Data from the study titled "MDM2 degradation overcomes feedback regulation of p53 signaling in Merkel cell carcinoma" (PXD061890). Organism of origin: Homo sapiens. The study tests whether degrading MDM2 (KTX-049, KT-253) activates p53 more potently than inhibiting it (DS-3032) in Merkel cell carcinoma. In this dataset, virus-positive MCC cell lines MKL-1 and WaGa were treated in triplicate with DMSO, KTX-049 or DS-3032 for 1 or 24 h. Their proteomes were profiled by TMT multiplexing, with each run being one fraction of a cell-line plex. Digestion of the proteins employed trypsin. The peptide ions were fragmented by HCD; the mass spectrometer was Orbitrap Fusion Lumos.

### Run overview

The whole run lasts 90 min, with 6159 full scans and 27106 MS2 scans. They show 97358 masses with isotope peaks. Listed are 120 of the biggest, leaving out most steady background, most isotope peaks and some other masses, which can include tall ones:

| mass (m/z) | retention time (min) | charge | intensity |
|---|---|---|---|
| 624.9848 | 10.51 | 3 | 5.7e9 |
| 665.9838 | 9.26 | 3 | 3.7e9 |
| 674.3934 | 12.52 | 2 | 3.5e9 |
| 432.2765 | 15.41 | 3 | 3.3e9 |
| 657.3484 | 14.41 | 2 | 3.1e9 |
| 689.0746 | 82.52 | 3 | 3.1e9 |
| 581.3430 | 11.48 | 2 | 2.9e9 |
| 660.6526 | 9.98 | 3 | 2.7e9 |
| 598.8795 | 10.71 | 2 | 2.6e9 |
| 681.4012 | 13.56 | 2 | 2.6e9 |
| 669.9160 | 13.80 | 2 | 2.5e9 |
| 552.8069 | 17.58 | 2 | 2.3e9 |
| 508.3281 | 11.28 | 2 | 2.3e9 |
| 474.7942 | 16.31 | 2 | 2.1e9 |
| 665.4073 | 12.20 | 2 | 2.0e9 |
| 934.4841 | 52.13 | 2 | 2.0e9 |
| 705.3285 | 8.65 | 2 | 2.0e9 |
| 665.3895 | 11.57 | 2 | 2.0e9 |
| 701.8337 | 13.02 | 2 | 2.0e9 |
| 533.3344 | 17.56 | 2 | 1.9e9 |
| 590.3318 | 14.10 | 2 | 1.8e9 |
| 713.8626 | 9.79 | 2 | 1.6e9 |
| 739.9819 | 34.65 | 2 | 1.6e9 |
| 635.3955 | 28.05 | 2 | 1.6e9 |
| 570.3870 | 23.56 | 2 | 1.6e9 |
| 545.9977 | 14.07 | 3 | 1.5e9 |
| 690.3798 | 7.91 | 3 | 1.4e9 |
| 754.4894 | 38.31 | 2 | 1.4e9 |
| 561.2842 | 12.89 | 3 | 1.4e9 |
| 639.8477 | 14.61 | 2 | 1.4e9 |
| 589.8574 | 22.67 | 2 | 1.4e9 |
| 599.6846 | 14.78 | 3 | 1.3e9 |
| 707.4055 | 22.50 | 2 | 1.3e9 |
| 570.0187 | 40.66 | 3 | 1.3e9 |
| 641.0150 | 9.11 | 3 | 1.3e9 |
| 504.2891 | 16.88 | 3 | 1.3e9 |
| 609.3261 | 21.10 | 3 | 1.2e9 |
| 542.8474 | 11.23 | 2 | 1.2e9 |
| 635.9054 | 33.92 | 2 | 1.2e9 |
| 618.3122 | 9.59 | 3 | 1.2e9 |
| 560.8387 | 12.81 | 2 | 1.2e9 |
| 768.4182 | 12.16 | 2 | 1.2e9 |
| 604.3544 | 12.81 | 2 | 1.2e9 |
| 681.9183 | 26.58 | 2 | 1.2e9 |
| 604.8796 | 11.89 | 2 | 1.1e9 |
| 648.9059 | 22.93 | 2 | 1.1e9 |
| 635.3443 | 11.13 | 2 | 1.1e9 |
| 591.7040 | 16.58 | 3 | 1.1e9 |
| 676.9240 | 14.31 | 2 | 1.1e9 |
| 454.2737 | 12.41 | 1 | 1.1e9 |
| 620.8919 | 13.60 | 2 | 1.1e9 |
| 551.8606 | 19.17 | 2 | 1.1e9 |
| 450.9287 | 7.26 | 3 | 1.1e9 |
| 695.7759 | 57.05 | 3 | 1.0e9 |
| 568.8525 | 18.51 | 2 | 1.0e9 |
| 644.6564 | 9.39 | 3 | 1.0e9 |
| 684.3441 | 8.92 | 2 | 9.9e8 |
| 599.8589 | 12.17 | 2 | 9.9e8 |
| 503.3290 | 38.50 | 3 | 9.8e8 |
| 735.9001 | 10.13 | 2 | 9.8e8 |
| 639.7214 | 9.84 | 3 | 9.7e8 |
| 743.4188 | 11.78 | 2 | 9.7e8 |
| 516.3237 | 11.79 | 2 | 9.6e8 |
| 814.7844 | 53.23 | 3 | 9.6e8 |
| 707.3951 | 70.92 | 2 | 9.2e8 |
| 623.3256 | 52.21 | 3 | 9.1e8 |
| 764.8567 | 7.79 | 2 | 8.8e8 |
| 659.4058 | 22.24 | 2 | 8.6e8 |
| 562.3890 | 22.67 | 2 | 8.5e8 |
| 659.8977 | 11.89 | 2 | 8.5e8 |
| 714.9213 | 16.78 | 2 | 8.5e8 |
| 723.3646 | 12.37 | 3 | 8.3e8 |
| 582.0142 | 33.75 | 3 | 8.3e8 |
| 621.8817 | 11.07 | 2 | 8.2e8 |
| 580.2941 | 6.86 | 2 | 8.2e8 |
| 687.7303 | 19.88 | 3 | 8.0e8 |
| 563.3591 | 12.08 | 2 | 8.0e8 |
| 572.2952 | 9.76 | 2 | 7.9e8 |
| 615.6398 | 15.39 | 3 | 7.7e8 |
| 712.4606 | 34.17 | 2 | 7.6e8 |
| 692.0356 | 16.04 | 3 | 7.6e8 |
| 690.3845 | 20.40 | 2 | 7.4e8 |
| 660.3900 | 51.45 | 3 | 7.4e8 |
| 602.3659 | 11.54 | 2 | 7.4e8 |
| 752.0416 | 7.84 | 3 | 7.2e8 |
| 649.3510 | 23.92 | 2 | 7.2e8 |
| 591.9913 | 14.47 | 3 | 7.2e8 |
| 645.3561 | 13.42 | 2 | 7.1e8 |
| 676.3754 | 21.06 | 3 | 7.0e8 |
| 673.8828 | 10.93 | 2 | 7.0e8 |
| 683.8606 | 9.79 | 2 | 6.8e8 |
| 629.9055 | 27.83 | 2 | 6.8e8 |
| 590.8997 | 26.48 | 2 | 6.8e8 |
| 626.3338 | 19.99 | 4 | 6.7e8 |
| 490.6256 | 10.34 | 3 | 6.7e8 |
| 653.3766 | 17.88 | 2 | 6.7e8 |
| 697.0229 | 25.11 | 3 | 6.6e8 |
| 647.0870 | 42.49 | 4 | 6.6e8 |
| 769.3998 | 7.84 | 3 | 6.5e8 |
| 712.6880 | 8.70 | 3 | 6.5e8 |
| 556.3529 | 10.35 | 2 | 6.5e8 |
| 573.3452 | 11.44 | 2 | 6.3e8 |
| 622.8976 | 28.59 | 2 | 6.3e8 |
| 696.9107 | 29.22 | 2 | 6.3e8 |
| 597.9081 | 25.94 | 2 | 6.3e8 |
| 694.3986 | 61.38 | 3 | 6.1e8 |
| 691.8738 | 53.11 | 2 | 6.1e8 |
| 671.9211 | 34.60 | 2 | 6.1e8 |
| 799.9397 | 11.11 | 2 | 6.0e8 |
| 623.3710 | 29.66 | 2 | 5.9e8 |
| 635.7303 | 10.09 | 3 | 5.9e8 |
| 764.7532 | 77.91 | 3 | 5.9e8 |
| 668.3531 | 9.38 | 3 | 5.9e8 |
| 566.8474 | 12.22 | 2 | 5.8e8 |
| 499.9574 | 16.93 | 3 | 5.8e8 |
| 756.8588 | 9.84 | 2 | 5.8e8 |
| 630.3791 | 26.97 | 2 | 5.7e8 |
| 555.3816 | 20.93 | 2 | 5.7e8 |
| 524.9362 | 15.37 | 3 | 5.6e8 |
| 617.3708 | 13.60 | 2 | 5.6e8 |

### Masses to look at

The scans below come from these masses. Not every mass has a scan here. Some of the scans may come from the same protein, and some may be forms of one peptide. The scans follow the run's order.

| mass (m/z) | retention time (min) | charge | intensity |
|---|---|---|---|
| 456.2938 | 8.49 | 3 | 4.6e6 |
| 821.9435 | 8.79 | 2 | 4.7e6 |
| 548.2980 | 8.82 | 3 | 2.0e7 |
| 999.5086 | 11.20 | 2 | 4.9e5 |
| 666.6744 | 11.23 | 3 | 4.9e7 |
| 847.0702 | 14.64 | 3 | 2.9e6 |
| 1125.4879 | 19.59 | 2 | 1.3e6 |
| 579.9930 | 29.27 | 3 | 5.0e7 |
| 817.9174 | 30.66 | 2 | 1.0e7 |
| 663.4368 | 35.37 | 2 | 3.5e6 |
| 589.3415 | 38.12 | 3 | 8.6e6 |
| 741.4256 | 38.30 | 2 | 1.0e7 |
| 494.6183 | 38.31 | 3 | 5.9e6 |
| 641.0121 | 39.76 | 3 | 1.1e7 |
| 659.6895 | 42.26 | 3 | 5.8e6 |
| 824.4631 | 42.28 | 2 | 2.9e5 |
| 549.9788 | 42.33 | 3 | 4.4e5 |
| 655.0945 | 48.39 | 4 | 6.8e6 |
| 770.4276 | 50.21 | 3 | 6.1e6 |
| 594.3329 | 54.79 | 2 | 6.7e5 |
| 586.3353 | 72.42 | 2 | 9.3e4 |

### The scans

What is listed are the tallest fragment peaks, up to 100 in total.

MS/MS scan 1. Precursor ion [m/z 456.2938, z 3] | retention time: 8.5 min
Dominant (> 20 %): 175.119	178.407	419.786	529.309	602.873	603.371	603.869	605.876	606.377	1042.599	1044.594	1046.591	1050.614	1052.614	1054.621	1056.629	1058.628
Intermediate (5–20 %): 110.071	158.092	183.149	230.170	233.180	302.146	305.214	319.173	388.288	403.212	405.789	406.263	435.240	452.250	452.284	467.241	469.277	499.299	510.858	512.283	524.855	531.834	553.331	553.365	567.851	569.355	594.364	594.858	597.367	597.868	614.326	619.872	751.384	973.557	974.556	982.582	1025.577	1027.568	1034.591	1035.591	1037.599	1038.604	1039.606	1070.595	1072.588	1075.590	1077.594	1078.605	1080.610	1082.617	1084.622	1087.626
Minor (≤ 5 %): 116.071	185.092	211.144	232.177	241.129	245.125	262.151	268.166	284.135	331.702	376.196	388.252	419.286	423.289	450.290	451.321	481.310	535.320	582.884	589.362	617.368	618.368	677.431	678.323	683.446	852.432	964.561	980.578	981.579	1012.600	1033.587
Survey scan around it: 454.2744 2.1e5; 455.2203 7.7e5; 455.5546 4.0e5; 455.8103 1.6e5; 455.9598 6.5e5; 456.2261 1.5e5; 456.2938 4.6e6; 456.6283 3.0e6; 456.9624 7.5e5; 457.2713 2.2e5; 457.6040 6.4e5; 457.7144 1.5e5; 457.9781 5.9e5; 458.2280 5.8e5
Rank 1: (+304.21)-TK(+304.21)PLGSR (90%)
Protein: Tripeptidyl-peptidase 2 (TPP2, P29144)
Fragment matches: y1-17 = 158.092 | y1 = 175.119 | y2-17 = 245.125 | y2 = 262.151 | y3-17 = 302.146 | cleaved tag = 305.214 | y3 = 319.173 | b1 = 406.263 | b2^2 = 419.786 | precursor-18^3 = 450.290 | y6^2 = 481.310 | y5-17 = 512.283 | b4^2 = 524.855 | y5 = 529.309 | b5^2 = 553.365

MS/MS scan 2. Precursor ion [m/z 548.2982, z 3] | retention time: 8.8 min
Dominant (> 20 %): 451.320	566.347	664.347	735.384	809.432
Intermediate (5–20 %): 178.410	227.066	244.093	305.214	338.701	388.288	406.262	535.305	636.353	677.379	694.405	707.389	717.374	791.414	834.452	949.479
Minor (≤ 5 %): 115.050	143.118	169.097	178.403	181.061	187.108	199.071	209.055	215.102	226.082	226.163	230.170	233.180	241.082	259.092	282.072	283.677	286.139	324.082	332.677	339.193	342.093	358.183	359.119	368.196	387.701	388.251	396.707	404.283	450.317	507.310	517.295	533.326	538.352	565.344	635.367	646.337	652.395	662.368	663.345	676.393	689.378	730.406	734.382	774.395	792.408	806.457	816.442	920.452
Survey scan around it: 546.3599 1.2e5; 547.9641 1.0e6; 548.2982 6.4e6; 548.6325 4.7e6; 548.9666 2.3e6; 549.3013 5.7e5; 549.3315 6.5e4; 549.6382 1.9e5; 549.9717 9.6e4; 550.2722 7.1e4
Rank 1: (+304.21)-TEEAVDQDK(+304.21) (99%)
Protein: Medium-chain acyl-CoA ligase ACSF2, mitochondrial (ACSF2, Q96CM8)
Fragment matches: VD-28 internal = 187.108 | VD internal = 215.102 | y1^2 = 226.163 | EE-18 internal = 241.082 | DQ internal = 244.093 | EE internal = 259.092 | y2^2 = 283.677 | AVD internal = 286.139 | cleaved tag = 305.214 | y3-18^2 = 338.701 | y3-17^2 = 339.193 | DQD internal = 359.119 | y4-17^2 = 396.707 | b1 = 406.262 | y1 = 451.320 | a2 = 507.310 | b2-18 = 517.295 | b2 = 535.305 | y2 = 566.347 | a3 = 636.353 | b3-18 = 646.337 | b3 = 664.347 | y3-18 = 676.393 | y3-17 = 677.379 | y3 = 694.405 | a4 = 707.389 | b4-18 = 717.374 | b4 = 735.384 | y4-18 = 791.414 | y4-17 = 792.408 | a5 = 806.457 | y4 = 809.432 | b5-18 = 816.442 | b5 = 834.452 | b6 = 949.479

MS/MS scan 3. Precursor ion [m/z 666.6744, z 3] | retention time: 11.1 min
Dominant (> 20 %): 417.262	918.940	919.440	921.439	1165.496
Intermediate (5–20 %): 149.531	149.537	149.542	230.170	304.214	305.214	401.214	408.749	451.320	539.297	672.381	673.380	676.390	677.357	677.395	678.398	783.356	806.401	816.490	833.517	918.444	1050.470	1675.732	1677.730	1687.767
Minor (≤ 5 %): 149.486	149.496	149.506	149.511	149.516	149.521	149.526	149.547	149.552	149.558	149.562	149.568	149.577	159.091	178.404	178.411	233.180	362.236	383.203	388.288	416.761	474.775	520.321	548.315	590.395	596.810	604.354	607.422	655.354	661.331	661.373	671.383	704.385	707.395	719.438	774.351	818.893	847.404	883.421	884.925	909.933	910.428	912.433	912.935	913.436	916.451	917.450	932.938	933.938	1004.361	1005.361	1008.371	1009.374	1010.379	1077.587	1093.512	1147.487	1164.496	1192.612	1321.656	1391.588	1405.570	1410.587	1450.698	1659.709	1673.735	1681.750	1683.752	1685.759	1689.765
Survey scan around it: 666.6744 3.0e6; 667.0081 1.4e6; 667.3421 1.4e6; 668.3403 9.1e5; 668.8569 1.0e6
Rank 1: (+304.21)-GWEEDEDPERK(+304.21) (99%)
Protein: U4/U6.U5 tri-snRNP-associated protein 1 (SART1, O43290)
Fragment matches: imm. W = 159.091 | y2^2 = 304.214 | cleaved tag = 305.214 | b1 = 362.236 | PER internal = 383.203 | y4-17^2 = 408.749 | y4^2 = 417.262 | y1 = 451.320 | y5^2 = 474.775 | a2 = 520.321 | y6^2 = 539.297 | b2 = 548.315 | y2-17 = 590.395 | y7^2 = 596.810 | y2 = 607.422 | y8^2 = 661.331 | b3 = 677.357 | y3-17 = 719.438 | b10^2 = 774.351 | b4 = 806.401 | y4-17 = 816.490 | y10^2 = 818.893 | y4 = 833.517 | b6 = 1050.470 | y6 = 1077.587 | b7-18 = 1147.487 | b7 = 1165.496 | y7 = 1192.612 | y8 = 1321.656 | b9 = 1391.588 | y9 = 1450.698

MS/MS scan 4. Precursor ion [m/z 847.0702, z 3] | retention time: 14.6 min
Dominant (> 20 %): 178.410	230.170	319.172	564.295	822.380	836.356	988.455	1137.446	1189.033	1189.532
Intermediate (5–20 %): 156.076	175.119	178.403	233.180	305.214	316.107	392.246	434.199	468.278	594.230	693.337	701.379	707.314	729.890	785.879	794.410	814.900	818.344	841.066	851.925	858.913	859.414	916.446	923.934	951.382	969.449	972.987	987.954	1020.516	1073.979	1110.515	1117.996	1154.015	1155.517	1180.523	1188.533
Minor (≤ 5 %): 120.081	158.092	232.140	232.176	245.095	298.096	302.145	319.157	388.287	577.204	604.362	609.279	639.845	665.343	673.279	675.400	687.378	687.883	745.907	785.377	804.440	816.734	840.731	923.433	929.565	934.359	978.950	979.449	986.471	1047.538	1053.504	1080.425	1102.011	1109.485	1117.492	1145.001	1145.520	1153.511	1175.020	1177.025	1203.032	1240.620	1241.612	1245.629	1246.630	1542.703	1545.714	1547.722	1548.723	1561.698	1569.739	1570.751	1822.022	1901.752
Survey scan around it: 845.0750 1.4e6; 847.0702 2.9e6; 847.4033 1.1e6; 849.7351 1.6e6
Rank 1: (+304.21)-SGDEEFK(+304.21)GEDELC(+57.02)DSGR isolated at M+1 (99%)
Protein: A-kinase anchor protein 8 (AKAP8, O43823)
Fragment matches: imm. F = 120.081 | y1-17 = 158.092 | y1 = 175.119 | y2 = 232.140 | y3-17 = 302.145 | cleaved tag = 305.214 | y3 = 319.172 | b1 = 392.246 | y4 = 434.199 | b3 = 564.295 | y5-17 = 577.204 | y5 = 594.230 | a4 = 665.343 | b4 = 693.337 | b7^2 = 701.379 | y6 = 707.314 | b8^2 = 729.890 | y11^2 = 785.377 | y11^2 13C = 785.879 | b9^2 = 794.410 | y7-18 = 818.344 | b5 = 822.380 | y7 = 836.356 | precursor-18^3 = 840.731 | precursor-17^3 = 841.066 | b10^2 = 851.925 | y12^2 = 858.913 | y12^2 13C = 859.414 | b11^2 = 916.446 | y13^2 = 923.433 | y13^2 13C = 923.934 | y8-17 = 934.359 | y8 = 951.382 | b6 = 969.449 | b12^2 = 972.987 | y14-18^2 = 978.950 | y14-17^2 = 979.449 | y14^2 = 987.954 | y14^2 13C = 988.455 | y16^2 = 1073.979 | y9 = 1080.425 | b14-17^2 = 1102.011 | b14^2 = 1110.515 | y10 = 1137.446 | b15-17^2 = 1145.520 | y11 = 1569.739 | y11 13C = 1570.751

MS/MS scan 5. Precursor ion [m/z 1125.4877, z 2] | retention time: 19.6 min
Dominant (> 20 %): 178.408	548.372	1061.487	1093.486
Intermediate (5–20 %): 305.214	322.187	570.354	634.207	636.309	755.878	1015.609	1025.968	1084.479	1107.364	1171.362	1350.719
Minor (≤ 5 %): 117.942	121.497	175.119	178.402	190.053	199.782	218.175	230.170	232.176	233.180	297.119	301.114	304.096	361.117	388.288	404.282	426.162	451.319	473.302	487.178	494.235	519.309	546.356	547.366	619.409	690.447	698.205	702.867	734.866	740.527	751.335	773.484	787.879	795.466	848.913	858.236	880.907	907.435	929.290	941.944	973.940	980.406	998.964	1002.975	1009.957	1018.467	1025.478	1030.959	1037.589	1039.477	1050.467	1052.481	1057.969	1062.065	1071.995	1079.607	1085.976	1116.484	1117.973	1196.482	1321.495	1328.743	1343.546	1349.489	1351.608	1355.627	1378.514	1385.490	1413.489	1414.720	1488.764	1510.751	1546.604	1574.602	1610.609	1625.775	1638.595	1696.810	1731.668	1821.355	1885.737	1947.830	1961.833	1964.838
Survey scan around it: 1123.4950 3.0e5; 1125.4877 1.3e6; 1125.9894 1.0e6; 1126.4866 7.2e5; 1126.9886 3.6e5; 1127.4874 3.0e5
Rank 1: (+304.21)-VDSEGDFSENDDAAGDFR (90%)
Protein: A-kinase anchor protein 8 (AKAP8, O43823)
Fragment matches: y1 = 175.119 | cleaved tag = 305.214 | y2 = 322.187 | b1 = 404.282 | y4 = 494.235 | b2 = 519.309 | y6 = 636.309 | y7 = 751.335 | b6 = 907.435 | y9 = 980.406 | precursor-18^2 = 1116.484 | y11 = 1196.482 | y12 = 1343.546 | y16 = 1731.668

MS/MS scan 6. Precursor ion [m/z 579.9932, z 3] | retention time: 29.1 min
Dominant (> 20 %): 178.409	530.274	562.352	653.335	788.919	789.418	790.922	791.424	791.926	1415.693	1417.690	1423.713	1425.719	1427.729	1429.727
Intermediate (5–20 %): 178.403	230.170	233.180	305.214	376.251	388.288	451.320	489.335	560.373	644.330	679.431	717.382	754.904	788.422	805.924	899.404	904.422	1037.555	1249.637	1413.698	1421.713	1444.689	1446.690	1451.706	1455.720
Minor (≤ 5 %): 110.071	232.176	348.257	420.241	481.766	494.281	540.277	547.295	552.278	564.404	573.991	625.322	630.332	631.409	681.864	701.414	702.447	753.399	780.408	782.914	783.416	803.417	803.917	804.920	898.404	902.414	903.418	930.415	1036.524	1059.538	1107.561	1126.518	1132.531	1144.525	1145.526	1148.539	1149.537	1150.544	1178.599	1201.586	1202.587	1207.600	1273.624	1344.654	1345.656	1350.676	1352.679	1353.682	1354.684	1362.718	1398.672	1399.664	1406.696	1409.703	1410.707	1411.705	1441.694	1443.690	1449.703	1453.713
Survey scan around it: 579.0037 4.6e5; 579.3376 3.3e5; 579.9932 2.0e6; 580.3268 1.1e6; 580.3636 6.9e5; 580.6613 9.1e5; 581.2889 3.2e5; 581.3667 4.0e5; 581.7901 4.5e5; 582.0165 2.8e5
Rank 1: (+304.21)-ALAAAGYDVEK(+304.21) with a sodium ion in place of a proton (+21.982 Da) (unlocalised) (40%)
Protein: Histone H1.2 (H1-2, P16403) (or a close relative), if the peptide is right
Fragment matches: cleaved tag = 305.214 | a1 = 348.257 | b1 = 376.251 | y1 = 451.320 | b2 = 489.335 | b3 = 560.373 | y2-18 = 562.352 | precursor-18^3 = 573.991 | y9^2 = 625.322 | b4 = 631.409 | y3 = 679.431 | y10^2 = 681.864 | b5 = 702.447 | y6 = 1036.524 | b8 = 1059.538 | y7 = 1107.561 | y8 = 1178.599 | y9 = 1249.637 | y10 = 1362.718

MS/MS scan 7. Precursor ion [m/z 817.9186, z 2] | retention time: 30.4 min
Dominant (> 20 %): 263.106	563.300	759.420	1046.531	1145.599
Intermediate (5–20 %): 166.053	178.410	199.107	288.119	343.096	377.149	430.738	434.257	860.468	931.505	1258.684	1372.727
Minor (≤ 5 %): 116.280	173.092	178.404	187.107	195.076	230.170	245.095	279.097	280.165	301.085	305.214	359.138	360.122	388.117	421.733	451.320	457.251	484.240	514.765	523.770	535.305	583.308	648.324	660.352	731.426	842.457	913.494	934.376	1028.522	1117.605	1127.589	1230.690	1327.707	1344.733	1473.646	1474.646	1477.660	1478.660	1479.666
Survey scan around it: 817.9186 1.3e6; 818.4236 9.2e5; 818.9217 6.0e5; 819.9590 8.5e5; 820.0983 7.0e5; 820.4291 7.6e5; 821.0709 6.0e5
Rank 1: (+304.21)-EEPVTADVINPM(+15.99) (99%)
Protein: U4/U6.U5 tri-snRNP-associated protein 1 (SART1, O43290)
Fragment matches: y1 = 166.053 | TA internal = 173.092 | y2-64 = 199.107 | y2-18 = 245.095 | y2 = 263.106 | TAD internal = 288.119 | cleaved tag = 305.214 | y3-18 = 359.138 | y3-17 = 360.122 | y3 = 377.149 | b1 = 434.257 | PVTAD internal = 484.240 | a2 = 535.305 | b2 = 563.300 | PVTADV internal = 583.308 | b3 = 660.352 | a4 = 731.426 | b4 = 759.420 | b5-18 = 842.457 | b5 = 860.468 | b6-18 = 913.494 | b6 = 931.505 | b7-18 = 1028.522 | b7 = 1046.531 | a8 = 1117.605 | b8-18 = 1127.589 | b8 = 1145.599 | a9 = 1230.690 | b9 = 1258.684 | a10 = 1344.733 | b10 = 1372.727

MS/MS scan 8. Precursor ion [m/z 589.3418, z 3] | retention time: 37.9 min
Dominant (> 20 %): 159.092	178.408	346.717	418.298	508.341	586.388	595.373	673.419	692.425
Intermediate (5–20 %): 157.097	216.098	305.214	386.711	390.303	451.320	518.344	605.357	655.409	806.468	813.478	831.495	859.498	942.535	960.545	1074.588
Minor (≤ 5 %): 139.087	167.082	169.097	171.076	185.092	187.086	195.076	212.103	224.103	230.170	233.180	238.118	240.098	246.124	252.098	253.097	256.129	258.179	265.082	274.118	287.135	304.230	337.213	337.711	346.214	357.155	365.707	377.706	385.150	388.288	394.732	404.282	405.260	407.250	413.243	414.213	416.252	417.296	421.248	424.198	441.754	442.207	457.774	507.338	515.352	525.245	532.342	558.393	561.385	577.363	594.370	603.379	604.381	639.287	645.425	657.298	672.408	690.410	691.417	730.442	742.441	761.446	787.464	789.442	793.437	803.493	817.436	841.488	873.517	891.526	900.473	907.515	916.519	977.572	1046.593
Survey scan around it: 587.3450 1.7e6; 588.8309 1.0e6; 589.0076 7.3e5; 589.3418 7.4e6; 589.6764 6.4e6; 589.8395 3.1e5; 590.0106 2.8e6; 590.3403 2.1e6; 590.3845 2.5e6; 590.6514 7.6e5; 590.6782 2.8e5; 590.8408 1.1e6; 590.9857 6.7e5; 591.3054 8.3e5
Rank 1: (+304.21)-IPASWTNPSGK(+304.21) (99%)
Protein: Tripeptidyl-peptidase 2 (TPP2, P29144)
Fragment matches: PS-28 internal = 157.097 | imm. W = 159.092 | PS-18 internal = 167.082 | PA internal = 169.097 | PS internal = 185.092 | NP internal = 212.103 | TN internal = 216.098 | PAS-18 internal = 238.118 | SW-28 internal = 246.124 | PAS internal = 256.129 | SW internal = 274.118 | cleaved tag = 305.214 | y4-18^2 = 337.711 | y4^2 = 346.717 | a1 = 390.303 | y5-18^2 = 394.732 | b1 = 418.298 | PASW internal = 442.207 | y1 = 451.320 | y2 = 508.341 | b2 = 515.352 | a3 = 558.393 | y3-18 = 577.363 | b3 = 586.388 | y3 = 595.373 | a4 = 645.425 | b4-18 = 655.409 | PASWTN internal = 657.298 | b4 = 673.419 | y4 = 692.425 | y5-17 = 789.442 | y5 = 806.468 | b5-18 = 841.488 | b5 = 859.498 | y6 = 907.515 | b6-18 = 942.535 | b6 = 960.545 | a7 = 1046.593 | b7 = 1074.588

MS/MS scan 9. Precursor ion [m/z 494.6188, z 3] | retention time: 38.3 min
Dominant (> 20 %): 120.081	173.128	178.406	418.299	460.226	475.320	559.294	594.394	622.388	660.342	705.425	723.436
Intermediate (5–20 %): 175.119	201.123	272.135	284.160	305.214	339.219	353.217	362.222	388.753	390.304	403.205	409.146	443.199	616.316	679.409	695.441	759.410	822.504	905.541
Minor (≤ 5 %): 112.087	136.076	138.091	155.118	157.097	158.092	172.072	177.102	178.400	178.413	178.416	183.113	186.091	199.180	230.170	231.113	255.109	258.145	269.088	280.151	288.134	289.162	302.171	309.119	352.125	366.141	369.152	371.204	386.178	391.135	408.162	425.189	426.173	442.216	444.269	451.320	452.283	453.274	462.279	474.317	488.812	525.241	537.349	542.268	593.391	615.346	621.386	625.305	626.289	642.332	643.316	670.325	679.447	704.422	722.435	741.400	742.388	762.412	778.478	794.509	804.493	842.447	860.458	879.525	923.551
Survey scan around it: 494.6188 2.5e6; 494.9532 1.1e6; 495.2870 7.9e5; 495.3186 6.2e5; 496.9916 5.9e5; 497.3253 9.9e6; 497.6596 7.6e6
Rank 1: (+304.21)-LGFTVTVGNNR (99%)
Protein: Tripeptidyl-peptidase 2 (TPP2, P29144)
Fragment matches: imm. R-17 = 112.087 | imm. F = 120.081 | VG internal = 157.097 | y1-17 = 158.092 | GN internal = 172.072 | TV-28 internal = 173.128 | y1 = 175.119 | TV-18 internal = 183.113 | TV internal = 201.123 | TVG internal = 258.145 | y2-17 = 272.135 | y5^2 = 280.151 | TVT-18 internal = 284.160 | y2 = 289.162 | TVT internal = 302.171 | cleaved tag = 305.214 | y7-18^2 = 371.204 | y3-17 = 386.178 | a1 = 390.304 | y3 = 403.205 | b1 = 418.299 | y4-18 = 442.216 | y4-17 = 443.199 | y4 = 460.226 | b2 = 475.320 | y5-17 = 542.268 | y5 = 559.294 | a3 = 594.394 | b3 = 622.388 | y6-18 = 642.332 | y6-17 = 643.316 | y6 = 660.342 | a4 = 695.441 | b4-18 = 705.425 | b4 = 723.436 | y7-18 = 741.400 | y7-17 = 742.388 | y7 = 759.410 | a5 = 794.509 | b5-18 = 804.493 | b5 = 822.504 | y8-18 = 842.447 | y8 = 860.458 | b6-18 = 905.541 | b6 = 923.551

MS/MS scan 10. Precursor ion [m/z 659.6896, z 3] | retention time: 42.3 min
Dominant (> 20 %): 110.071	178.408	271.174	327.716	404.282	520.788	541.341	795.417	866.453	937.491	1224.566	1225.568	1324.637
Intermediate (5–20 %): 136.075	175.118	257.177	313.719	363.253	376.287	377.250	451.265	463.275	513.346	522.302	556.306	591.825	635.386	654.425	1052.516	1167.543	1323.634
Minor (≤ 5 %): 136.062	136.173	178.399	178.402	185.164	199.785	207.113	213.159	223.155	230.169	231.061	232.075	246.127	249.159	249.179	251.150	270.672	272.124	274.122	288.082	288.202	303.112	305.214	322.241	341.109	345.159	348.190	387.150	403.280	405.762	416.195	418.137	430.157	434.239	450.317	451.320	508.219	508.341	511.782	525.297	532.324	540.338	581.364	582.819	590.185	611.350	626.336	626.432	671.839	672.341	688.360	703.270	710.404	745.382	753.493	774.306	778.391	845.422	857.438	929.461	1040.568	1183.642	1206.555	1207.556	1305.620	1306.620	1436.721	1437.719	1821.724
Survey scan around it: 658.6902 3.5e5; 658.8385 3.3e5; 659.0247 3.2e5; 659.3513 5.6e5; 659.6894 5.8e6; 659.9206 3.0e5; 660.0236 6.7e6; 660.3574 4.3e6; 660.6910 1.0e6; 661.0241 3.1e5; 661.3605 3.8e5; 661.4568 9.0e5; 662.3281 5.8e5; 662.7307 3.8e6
Rank 1: (+304.21)-VHLVGDDAAC(+57.02)IAYIR (99%)
Protein: Calcium/calmodulin-dependent protein kinase type II subunit delta (CAMK2D, Q13557)
Fragment matches: imm. H = 110.071 | imm. Y = 136.075 | y1 = 175.118 | LV-28 internal = 185.164 | LV internal = 213.159 | HL-28 internal = 223.155 | DD internal = 231.061 | AC(+57.02) internal = 232.075 | C(+57.02)I-28 internal = 246.127 | HL internal = 251.150 | b2^2 = 271.174 | VGD internal = 272.124 | C(+57.02)I internal = 274.122 | GDD internal = 288.082 | y2 = 288.202 | AAC(+57.02) internal = 303.112 | cleaved tag = 305.214 | b3^2 = 327.716 | AC(+57.02)I internal = 345.159 | IAY internal = 348.190 | a1 = 376.287 | b4^2 = 377.250 | VGDD internal = 387.150 | b1 = 404.282 | b5^2 = 405.762 | AAC(+57.02)I internal = 416.195 | DAAC(+57.02) internal = 418.137 | y3-17 = 434.239 | y3 = 451.265 | b6^2 = 463.275 | C(+57.02)IAY internal = 508.219 | b7-18^2 = 511.782 | a2 = 513.346 | b7^2 = 520.788 | y4 = 522.302 | b2 = 541.341 | b8^2 = 556.306 | b9-18^2 = 582.819 | b9^2 = 591.825 | a3 = 626.432 | y5 = 635.386 | b3 = 654.425 | b10^2 = 671.839 | b10^2 13C = 672.341 | b4 = 753.493 | y6-17 = 778.391 | y6 = 795.417 | y7 = 866.453 | y8 = 937.491 | b7 = 1040.568 | y9 = 1052.516 | y10 = 1167.543 | y11-18 = 1206.555 | y11 = 1224.566 | y11 13C = 1225.568 | y12-18 = 1305.620 | y12 = 1323.634 | y12 13C = 1324.637 | y13 = 1436.721 | y13 13C = 1437.719

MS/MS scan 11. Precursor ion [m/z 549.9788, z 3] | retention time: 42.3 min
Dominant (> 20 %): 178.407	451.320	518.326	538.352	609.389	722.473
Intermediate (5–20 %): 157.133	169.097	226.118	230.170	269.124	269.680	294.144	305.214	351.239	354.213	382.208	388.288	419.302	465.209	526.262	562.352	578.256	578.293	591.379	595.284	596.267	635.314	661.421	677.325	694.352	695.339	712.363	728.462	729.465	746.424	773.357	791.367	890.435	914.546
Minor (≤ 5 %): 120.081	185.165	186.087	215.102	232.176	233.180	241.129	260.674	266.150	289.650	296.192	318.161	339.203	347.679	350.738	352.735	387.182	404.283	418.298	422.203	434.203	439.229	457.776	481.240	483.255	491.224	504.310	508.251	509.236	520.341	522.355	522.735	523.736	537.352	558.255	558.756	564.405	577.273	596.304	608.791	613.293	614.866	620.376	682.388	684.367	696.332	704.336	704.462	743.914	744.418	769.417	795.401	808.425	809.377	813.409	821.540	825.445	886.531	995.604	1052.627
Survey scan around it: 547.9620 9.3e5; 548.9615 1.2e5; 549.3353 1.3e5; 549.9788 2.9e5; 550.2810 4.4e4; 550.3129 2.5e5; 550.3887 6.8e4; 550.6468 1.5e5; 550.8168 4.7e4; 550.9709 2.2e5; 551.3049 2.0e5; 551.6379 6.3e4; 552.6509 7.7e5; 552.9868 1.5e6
Rank 1: (+42.01)-ATPGNLGSSVLASK(+304.21) (99%)
Protein: Phosphatidylinositol 5-phosphate 4-kinase type-2 alpha (PIP4K2A, P48426)
Fragment matches: b2 = 215.102 | y2-18^2 = 260.674 | PGN internal = 269.124 | y2^2 = 269.680 | b3-18 = 294.144 | y3-18^2 = 296.192 | cleaved tag = 305.214 | y4-18^2 = 352.735 | PGNL internal = 382.208 | PGNLG internal = 439.229 | y1 = 451.320 | b5-18 = 465.209 | y2-18 = 520.341 | PGNLGS internal = 526.262 | y2 = 538.352 | b6-18 = 578.293 | y3-18 = 591.379 | b6 = 596.304 | y3 = 609.389 | b7-18 = 635.314 | y4-18 = 704.462 | y4 = 722.473 | b9-18 = 809.377 | y5 = 821.540 | y7 = 995.604 | y8 = 1052.627

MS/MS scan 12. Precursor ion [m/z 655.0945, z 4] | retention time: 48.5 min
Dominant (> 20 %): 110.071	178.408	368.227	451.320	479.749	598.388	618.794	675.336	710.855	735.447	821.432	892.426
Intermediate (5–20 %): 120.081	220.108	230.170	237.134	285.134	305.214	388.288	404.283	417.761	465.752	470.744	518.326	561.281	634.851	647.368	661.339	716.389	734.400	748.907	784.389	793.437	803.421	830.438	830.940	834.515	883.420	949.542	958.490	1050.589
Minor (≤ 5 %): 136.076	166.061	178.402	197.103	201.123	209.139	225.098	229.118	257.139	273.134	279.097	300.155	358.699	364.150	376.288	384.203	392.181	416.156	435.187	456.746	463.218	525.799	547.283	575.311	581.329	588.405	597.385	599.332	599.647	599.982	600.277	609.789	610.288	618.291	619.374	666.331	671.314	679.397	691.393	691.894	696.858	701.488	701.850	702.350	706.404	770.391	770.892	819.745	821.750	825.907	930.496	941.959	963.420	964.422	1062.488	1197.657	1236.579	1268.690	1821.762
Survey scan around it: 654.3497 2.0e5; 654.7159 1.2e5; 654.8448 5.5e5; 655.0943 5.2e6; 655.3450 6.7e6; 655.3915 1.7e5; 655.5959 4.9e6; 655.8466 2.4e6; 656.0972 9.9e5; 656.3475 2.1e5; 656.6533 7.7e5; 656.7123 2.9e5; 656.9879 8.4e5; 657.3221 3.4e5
Rank 1: (+304.21)-VNESSHYDLAFTDVHFK(+304.21) (99%)
Protein: Tripeptidyl-peptidase 2 (TPP2, P29144)
Fragment matches: imm. H = 110.071 | imm. F = 120.081 | imm. Y = 136.076 | SH-28 internal = 197.103 | DL-28 internal = 201.123 | VH-28 internal = 209.139 | SH internal = 225.098 | DL internal = 229.118 | VH internal = 237.134 | HF-28 internal = 257.139 | YD internal = 279.097 | HF internal = 285.134 | DLA internal = 300.155 | cleaved tag = 305.214 | FTD internal = 364.150 | y3^2 = 368.227 | a1 = 376.288 | VHF internal = 384.203 | YDL internal = 392.181 | b1 = 404.283 | HYD internal = 416.156 | y4^2 = 417.761 | AFTD internal = 435.187 | y1 = 451.320 | YDLA internal = 463.218 | b6-18^2 = 470.744 | b6^2 = 479.749 | b2 = 518.326 | y6^2 = 525.799 | b7^2 = 561.281 | y2 = 598.388 | y7^2 = 599.332 | y12^3 = 599.647 | y12^3 13C = 599.982 | b8-18^2 = 609.789 | b8-18^2 13C = 610.288 | b8^2 = 618.794 | a3 = 619.374 | y8^2 = 634.851 | b3 = 647.368 | b9-18^2 = 666.331 | b9^2 = 675.336 | y9^2 = 691.393 | y9^2 13C = 691.894 | b10-18^2 = 701.850 | b10-18^2 13C = 702.350 | a4 = 706.404 | b10^2 = 710.855 | b4-18 = 716.389 | b4 = 734.400 | y3 = 735.447 | y10^2 = 748.907 | b11^2 = 784.389 | a5 = 793.437 | b5-18 = 803.421 | b5 = 821.432 | b12-18^2 = 825.907 | y11^2 = 830.438 | y11^2 13C = 830.940 | y4 = 834.515 | b13-18^2 = 883.420 | b13^2 = 892.426 | a6 = 930.496 | b14^2 = 941.959 | y5 = 949.542 | b6 = 958.490 | y6 = 1050.589 | y7 = 1197.657 | b8 = 1236.579 | y8 = 1268.690

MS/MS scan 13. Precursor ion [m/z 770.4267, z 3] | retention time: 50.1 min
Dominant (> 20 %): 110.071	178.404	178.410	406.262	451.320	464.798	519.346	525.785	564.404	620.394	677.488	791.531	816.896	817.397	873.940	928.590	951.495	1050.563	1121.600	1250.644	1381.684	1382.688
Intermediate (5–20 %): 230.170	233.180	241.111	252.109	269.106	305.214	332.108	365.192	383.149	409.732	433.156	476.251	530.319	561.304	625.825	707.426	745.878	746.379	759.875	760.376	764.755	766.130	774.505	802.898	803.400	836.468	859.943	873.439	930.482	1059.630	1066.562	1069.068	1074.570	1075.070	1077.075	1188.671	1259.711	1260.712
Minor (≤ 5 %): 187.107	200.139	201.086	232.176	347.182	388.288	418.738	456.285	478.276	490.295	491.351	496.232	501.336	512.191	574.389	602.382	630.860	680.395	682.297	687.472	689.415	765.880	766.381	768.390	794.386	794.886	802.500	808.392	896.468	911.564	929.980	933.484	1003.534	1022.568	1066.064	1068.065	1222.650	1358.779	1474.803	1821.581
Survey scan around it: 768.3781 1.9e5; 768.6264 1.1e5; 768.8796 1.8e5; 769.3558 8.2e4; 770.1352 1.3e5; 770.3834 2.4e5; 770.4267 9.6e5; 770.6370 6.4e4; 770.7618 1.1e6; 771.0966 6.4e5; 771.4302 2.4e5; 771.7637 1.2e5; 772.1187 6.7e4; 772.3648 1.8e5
Rank 1: (+304.21)-TITSEDVAEMHNILK(+304.21) (99%)
Protein: Phosphatidylinositol 5-phosphate 4-kinase type-2 alpha (PIP4K2A, P48426)
Fragment matches: imm. H = 110.071 | AE internal = 201.086 | MH-28 internal = 241.111 | HN internal = 252.109 | MH internal = 269.106 | cleaved tag = 305.214 | SED internal = 332.108 | HNI internal = 365.192 | MHN internal = 383.149 | b1 = 406.262 | TSED internal = 433.156 | y1 = 451.320 | y5-17^2 = 456.285 | y5^2 = 464.798 | HNIL internal = 478.276 | a2 = 491.351 | MHNI internal = 496.232 | b2-18 = 501.336 | EMHN internal = 512.191 | b2 = 519.346 | y6^2 = 530.319 | y2 = 564.404 | b3-18 = 602.382 | b3 = 620.394 | y3 = 677.488 | b4-18 = 689.415 | b4 = 707.426 | b11^2 = 759.875 | b11^2 13C = 760.376 | precursor-17^3 = 764.755 | y4-17 = 774.505 | y4 = 791.531 | b12^2 = 816.896 | b12^2 13C = 817.397 | b5 = 836.468 | b13^2 = 873.439 | b13^2 13C = 873.940 | y5-17 = 911.564 | y5 = 928.590 | b14^2 = 929.980 | b14^2 13C = 930.482 | b6-18 = 933.484 | b6 = 951.495 | a7 = 1022.568 | b7 = 1050.563 | y6 = 1059.630 | b8 = 1121.600 | y7 = 1188.671 | a9 = 1222.650 | b9 = 1250.644 | y8 = 1259.711 | y8 13C = 1260.712 | y9 = 1358.779 | b10 = 1381.684 | b10 13C = 1382.688

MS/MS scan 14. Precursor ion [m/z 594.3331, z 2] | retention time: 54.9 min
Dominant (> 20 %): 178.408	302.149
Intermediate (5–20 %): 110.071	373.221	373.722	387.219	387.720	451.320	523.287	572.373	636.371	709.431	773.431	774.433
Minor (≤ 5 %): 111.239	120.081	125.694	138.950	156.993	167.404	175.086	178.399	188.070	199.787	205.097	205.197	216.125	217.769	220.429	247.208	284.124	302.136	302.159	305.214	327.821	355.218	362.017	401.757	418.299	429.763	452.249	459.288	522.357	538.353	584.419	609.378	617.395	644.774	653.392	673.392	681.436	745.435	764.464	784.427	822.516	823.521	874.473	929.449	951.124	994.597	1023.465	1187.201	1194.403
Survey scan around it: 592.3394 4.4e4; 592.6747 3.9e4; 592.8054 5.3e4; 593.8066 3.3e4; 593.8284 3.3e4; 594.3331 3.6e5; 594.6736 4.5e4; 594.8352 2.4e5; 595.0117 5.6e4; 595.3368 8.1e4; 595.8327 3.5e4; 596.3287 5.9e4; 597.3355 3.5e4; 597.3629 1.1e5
Rank 1: (+304.21)-M(+15.99)ALHLPW (99%)
Protein: CUB domain-containing protein 1 (CDCP1, Q9H5V8)
Fragment matches: imm. H = 110.071 | y1 = 205.097 | y2 = 302.149 | cleaved tag = 305.214 | b4^2 = 387.219 | b1 = 452.249 | b2-64 = 459.288 | b2 = 523.287 | b3-64 = 572.373 | b3 = 636.371 | b4-64 = 709.431 | a4 = 745.435 | b4 = 773.431 | b5-64 = 822.516

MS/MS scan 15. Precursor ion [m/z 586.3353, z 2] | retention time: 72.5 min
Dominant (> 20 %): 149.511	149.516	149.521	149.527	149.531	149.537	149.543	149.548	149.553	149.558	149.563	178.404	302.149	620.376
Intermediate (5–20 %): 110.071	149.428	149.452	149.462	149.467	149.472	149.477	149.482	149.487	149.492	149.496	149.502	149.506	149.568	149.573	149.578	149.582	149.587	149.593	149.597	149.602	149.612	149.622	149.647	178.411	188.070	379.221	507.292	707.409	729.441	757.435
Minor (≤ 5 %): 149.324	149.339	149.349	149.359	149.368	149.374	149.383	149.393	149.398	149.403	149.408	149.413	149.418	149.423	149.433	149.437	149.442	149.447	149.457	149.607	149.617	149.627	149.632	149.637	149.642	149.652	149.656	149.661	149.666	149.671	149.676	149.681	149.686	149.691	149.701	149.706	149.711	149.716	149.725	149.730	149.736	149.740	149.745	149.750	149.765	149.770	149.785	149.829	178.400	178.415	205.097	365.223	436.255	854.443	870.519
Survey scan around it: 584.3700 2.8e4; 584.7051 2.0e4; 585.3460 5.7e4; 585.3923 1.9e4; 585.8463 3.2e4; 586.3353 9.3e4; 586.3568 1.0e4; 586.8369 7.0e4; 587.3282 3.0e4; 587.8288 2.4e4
Against scan 14, this peptide measures about 16.00 Da lighter. Shared peaks include scan 14's y1 and y2. Shifted by that mass, divided by the ion's charge: that scan's b1 to 436.255, b2 to 507.292, b3 to 620.376, b4 to 757.435, b4^2 to 379.221.
Rank 1: (+304.21)-MALHLPW (60%)
Protein: CUB domain-containing protein 1 (CDCP1, Q9H5V8), if the peptide is right
Fragment matches: imm. H = 110.071 | y1 = 205.097 | y2 = 302.149 | b4^2 = 379.221 | b1 = 436.255 | b2 = 507.292 | b3 = 620.376 | a4 = 729.441 | b4 = 757.435 | b5 = 870.519

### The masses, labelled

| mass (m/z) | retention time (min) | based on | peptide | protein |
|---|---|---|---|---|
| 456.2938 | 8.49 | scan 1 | (+304.21)-TK(+304.21)PLGSR | TPP2 |
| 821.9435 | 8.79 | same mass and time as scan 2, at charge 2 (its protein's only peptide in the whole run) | (+304.21)-TEEAVDQDK(+304.21) | ACSF2 (rests on one peptide) |
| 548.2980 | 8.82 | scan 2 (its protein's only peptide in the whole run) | (+304.21)-TEEAVDQDK(+304.21) | ACSF2 (rests on one peptide) |
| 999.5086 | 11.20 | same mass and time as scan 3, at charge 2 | (+304.21)-GWEEDEDPERK(+304.21) | SART1 |
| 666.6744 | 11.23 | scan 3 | (+304.21)-GWEEDEDPERK(+304.21) | SART1 |
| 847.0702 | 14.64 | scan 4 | (+304.21)-SGDEEFK(+304.21)GEDELC(+57.02)DSGR isolated at M+1 | AKAP8 |
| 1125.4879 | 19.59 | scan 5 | (+304.21)-VDSEGDFSENDDAAGDFR | AKAP8 |
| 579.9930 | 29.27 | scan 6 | (+304.21)-ALAAAGYDVEK(+304.21) and a sodium ion in place of a proton (+21.982 Da), position not fixed by the fragments (only a guess) | H1-2 (or a close relative), if the peptide is right |
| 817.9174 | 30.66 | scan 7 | (+304.21)-EEPVTADVINPM(+15.99) | SART1 |
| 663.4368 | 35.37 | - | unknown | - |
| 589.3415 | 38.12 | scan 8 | (+304.21)-IPASWTNPSGK(+304.21) | TPP2 |
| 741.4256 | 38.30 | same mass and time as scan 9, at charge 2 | (+304.21)-LGFTVTVGNNR | TPP2 |
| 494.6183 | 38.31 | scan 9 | (+304.21)-LGFTVTVGNNR | TPP2 |
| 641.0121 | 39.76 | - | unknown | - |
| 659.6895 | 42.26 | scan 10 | (+304.21)-VHLVGDDAAC(+57.02)IAYIR | CAMK2D |
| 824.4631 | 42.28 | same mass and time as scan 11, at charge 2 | (+42.01)-ATPGNLGSSVLASK(+304.21) | PIP4K2A |
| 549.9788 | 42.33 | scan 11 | (+42.01)-ATPGNLGSSVLASK(+304.21) | PIP4K2A |
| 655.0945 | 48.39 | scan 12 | (+304.21)-VNESSHYDLAFTDVHFK(+304.21) | TPP2 |
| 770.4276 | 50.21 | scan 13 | (+304.21)-TITSEDVAEMHNILK(+304.21) | PIP4K2A |
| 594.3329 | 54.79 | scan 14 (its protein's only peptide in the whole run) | (+304.21)-M(+15.99)ALHLPW | CDCP1 (rests on one peptide) |
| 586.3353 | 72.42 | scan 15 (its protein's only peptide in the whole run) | (+304.21)-MALHLPW (uncertain) | CDCP1, if the peptide is right (rests on one peptide) |

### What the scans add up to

- Scans 1, 8, 9 and 12: 4 peptides of Tripeptidyl-peptidase 2 (TPP2, P29144). These scans cover residues 99-109, 521-531, 639-655 and 804-810 of its 1249 residues.
- Scans 3 and 7: 2 peptides of U4/U6.U5 tri-snRNP-associated protein 1 (SART1, O43290). These scans cover residues 148-159 and 538-548 of its 800 residues.
- Scans 4 and 5: 2 peptides of A-kinase anchor protein 8 (AKAP8, O43823). These scans cover residues 321-355 of its 692 residues.
- Scans 11 and 13: 2 peptides of Phosphatidylinositol 5-phosphate 4-kinase type-2 alpha (PIP4K2A, P48426). These scans cover residues 2-15 and 146-160 of its 406 residues.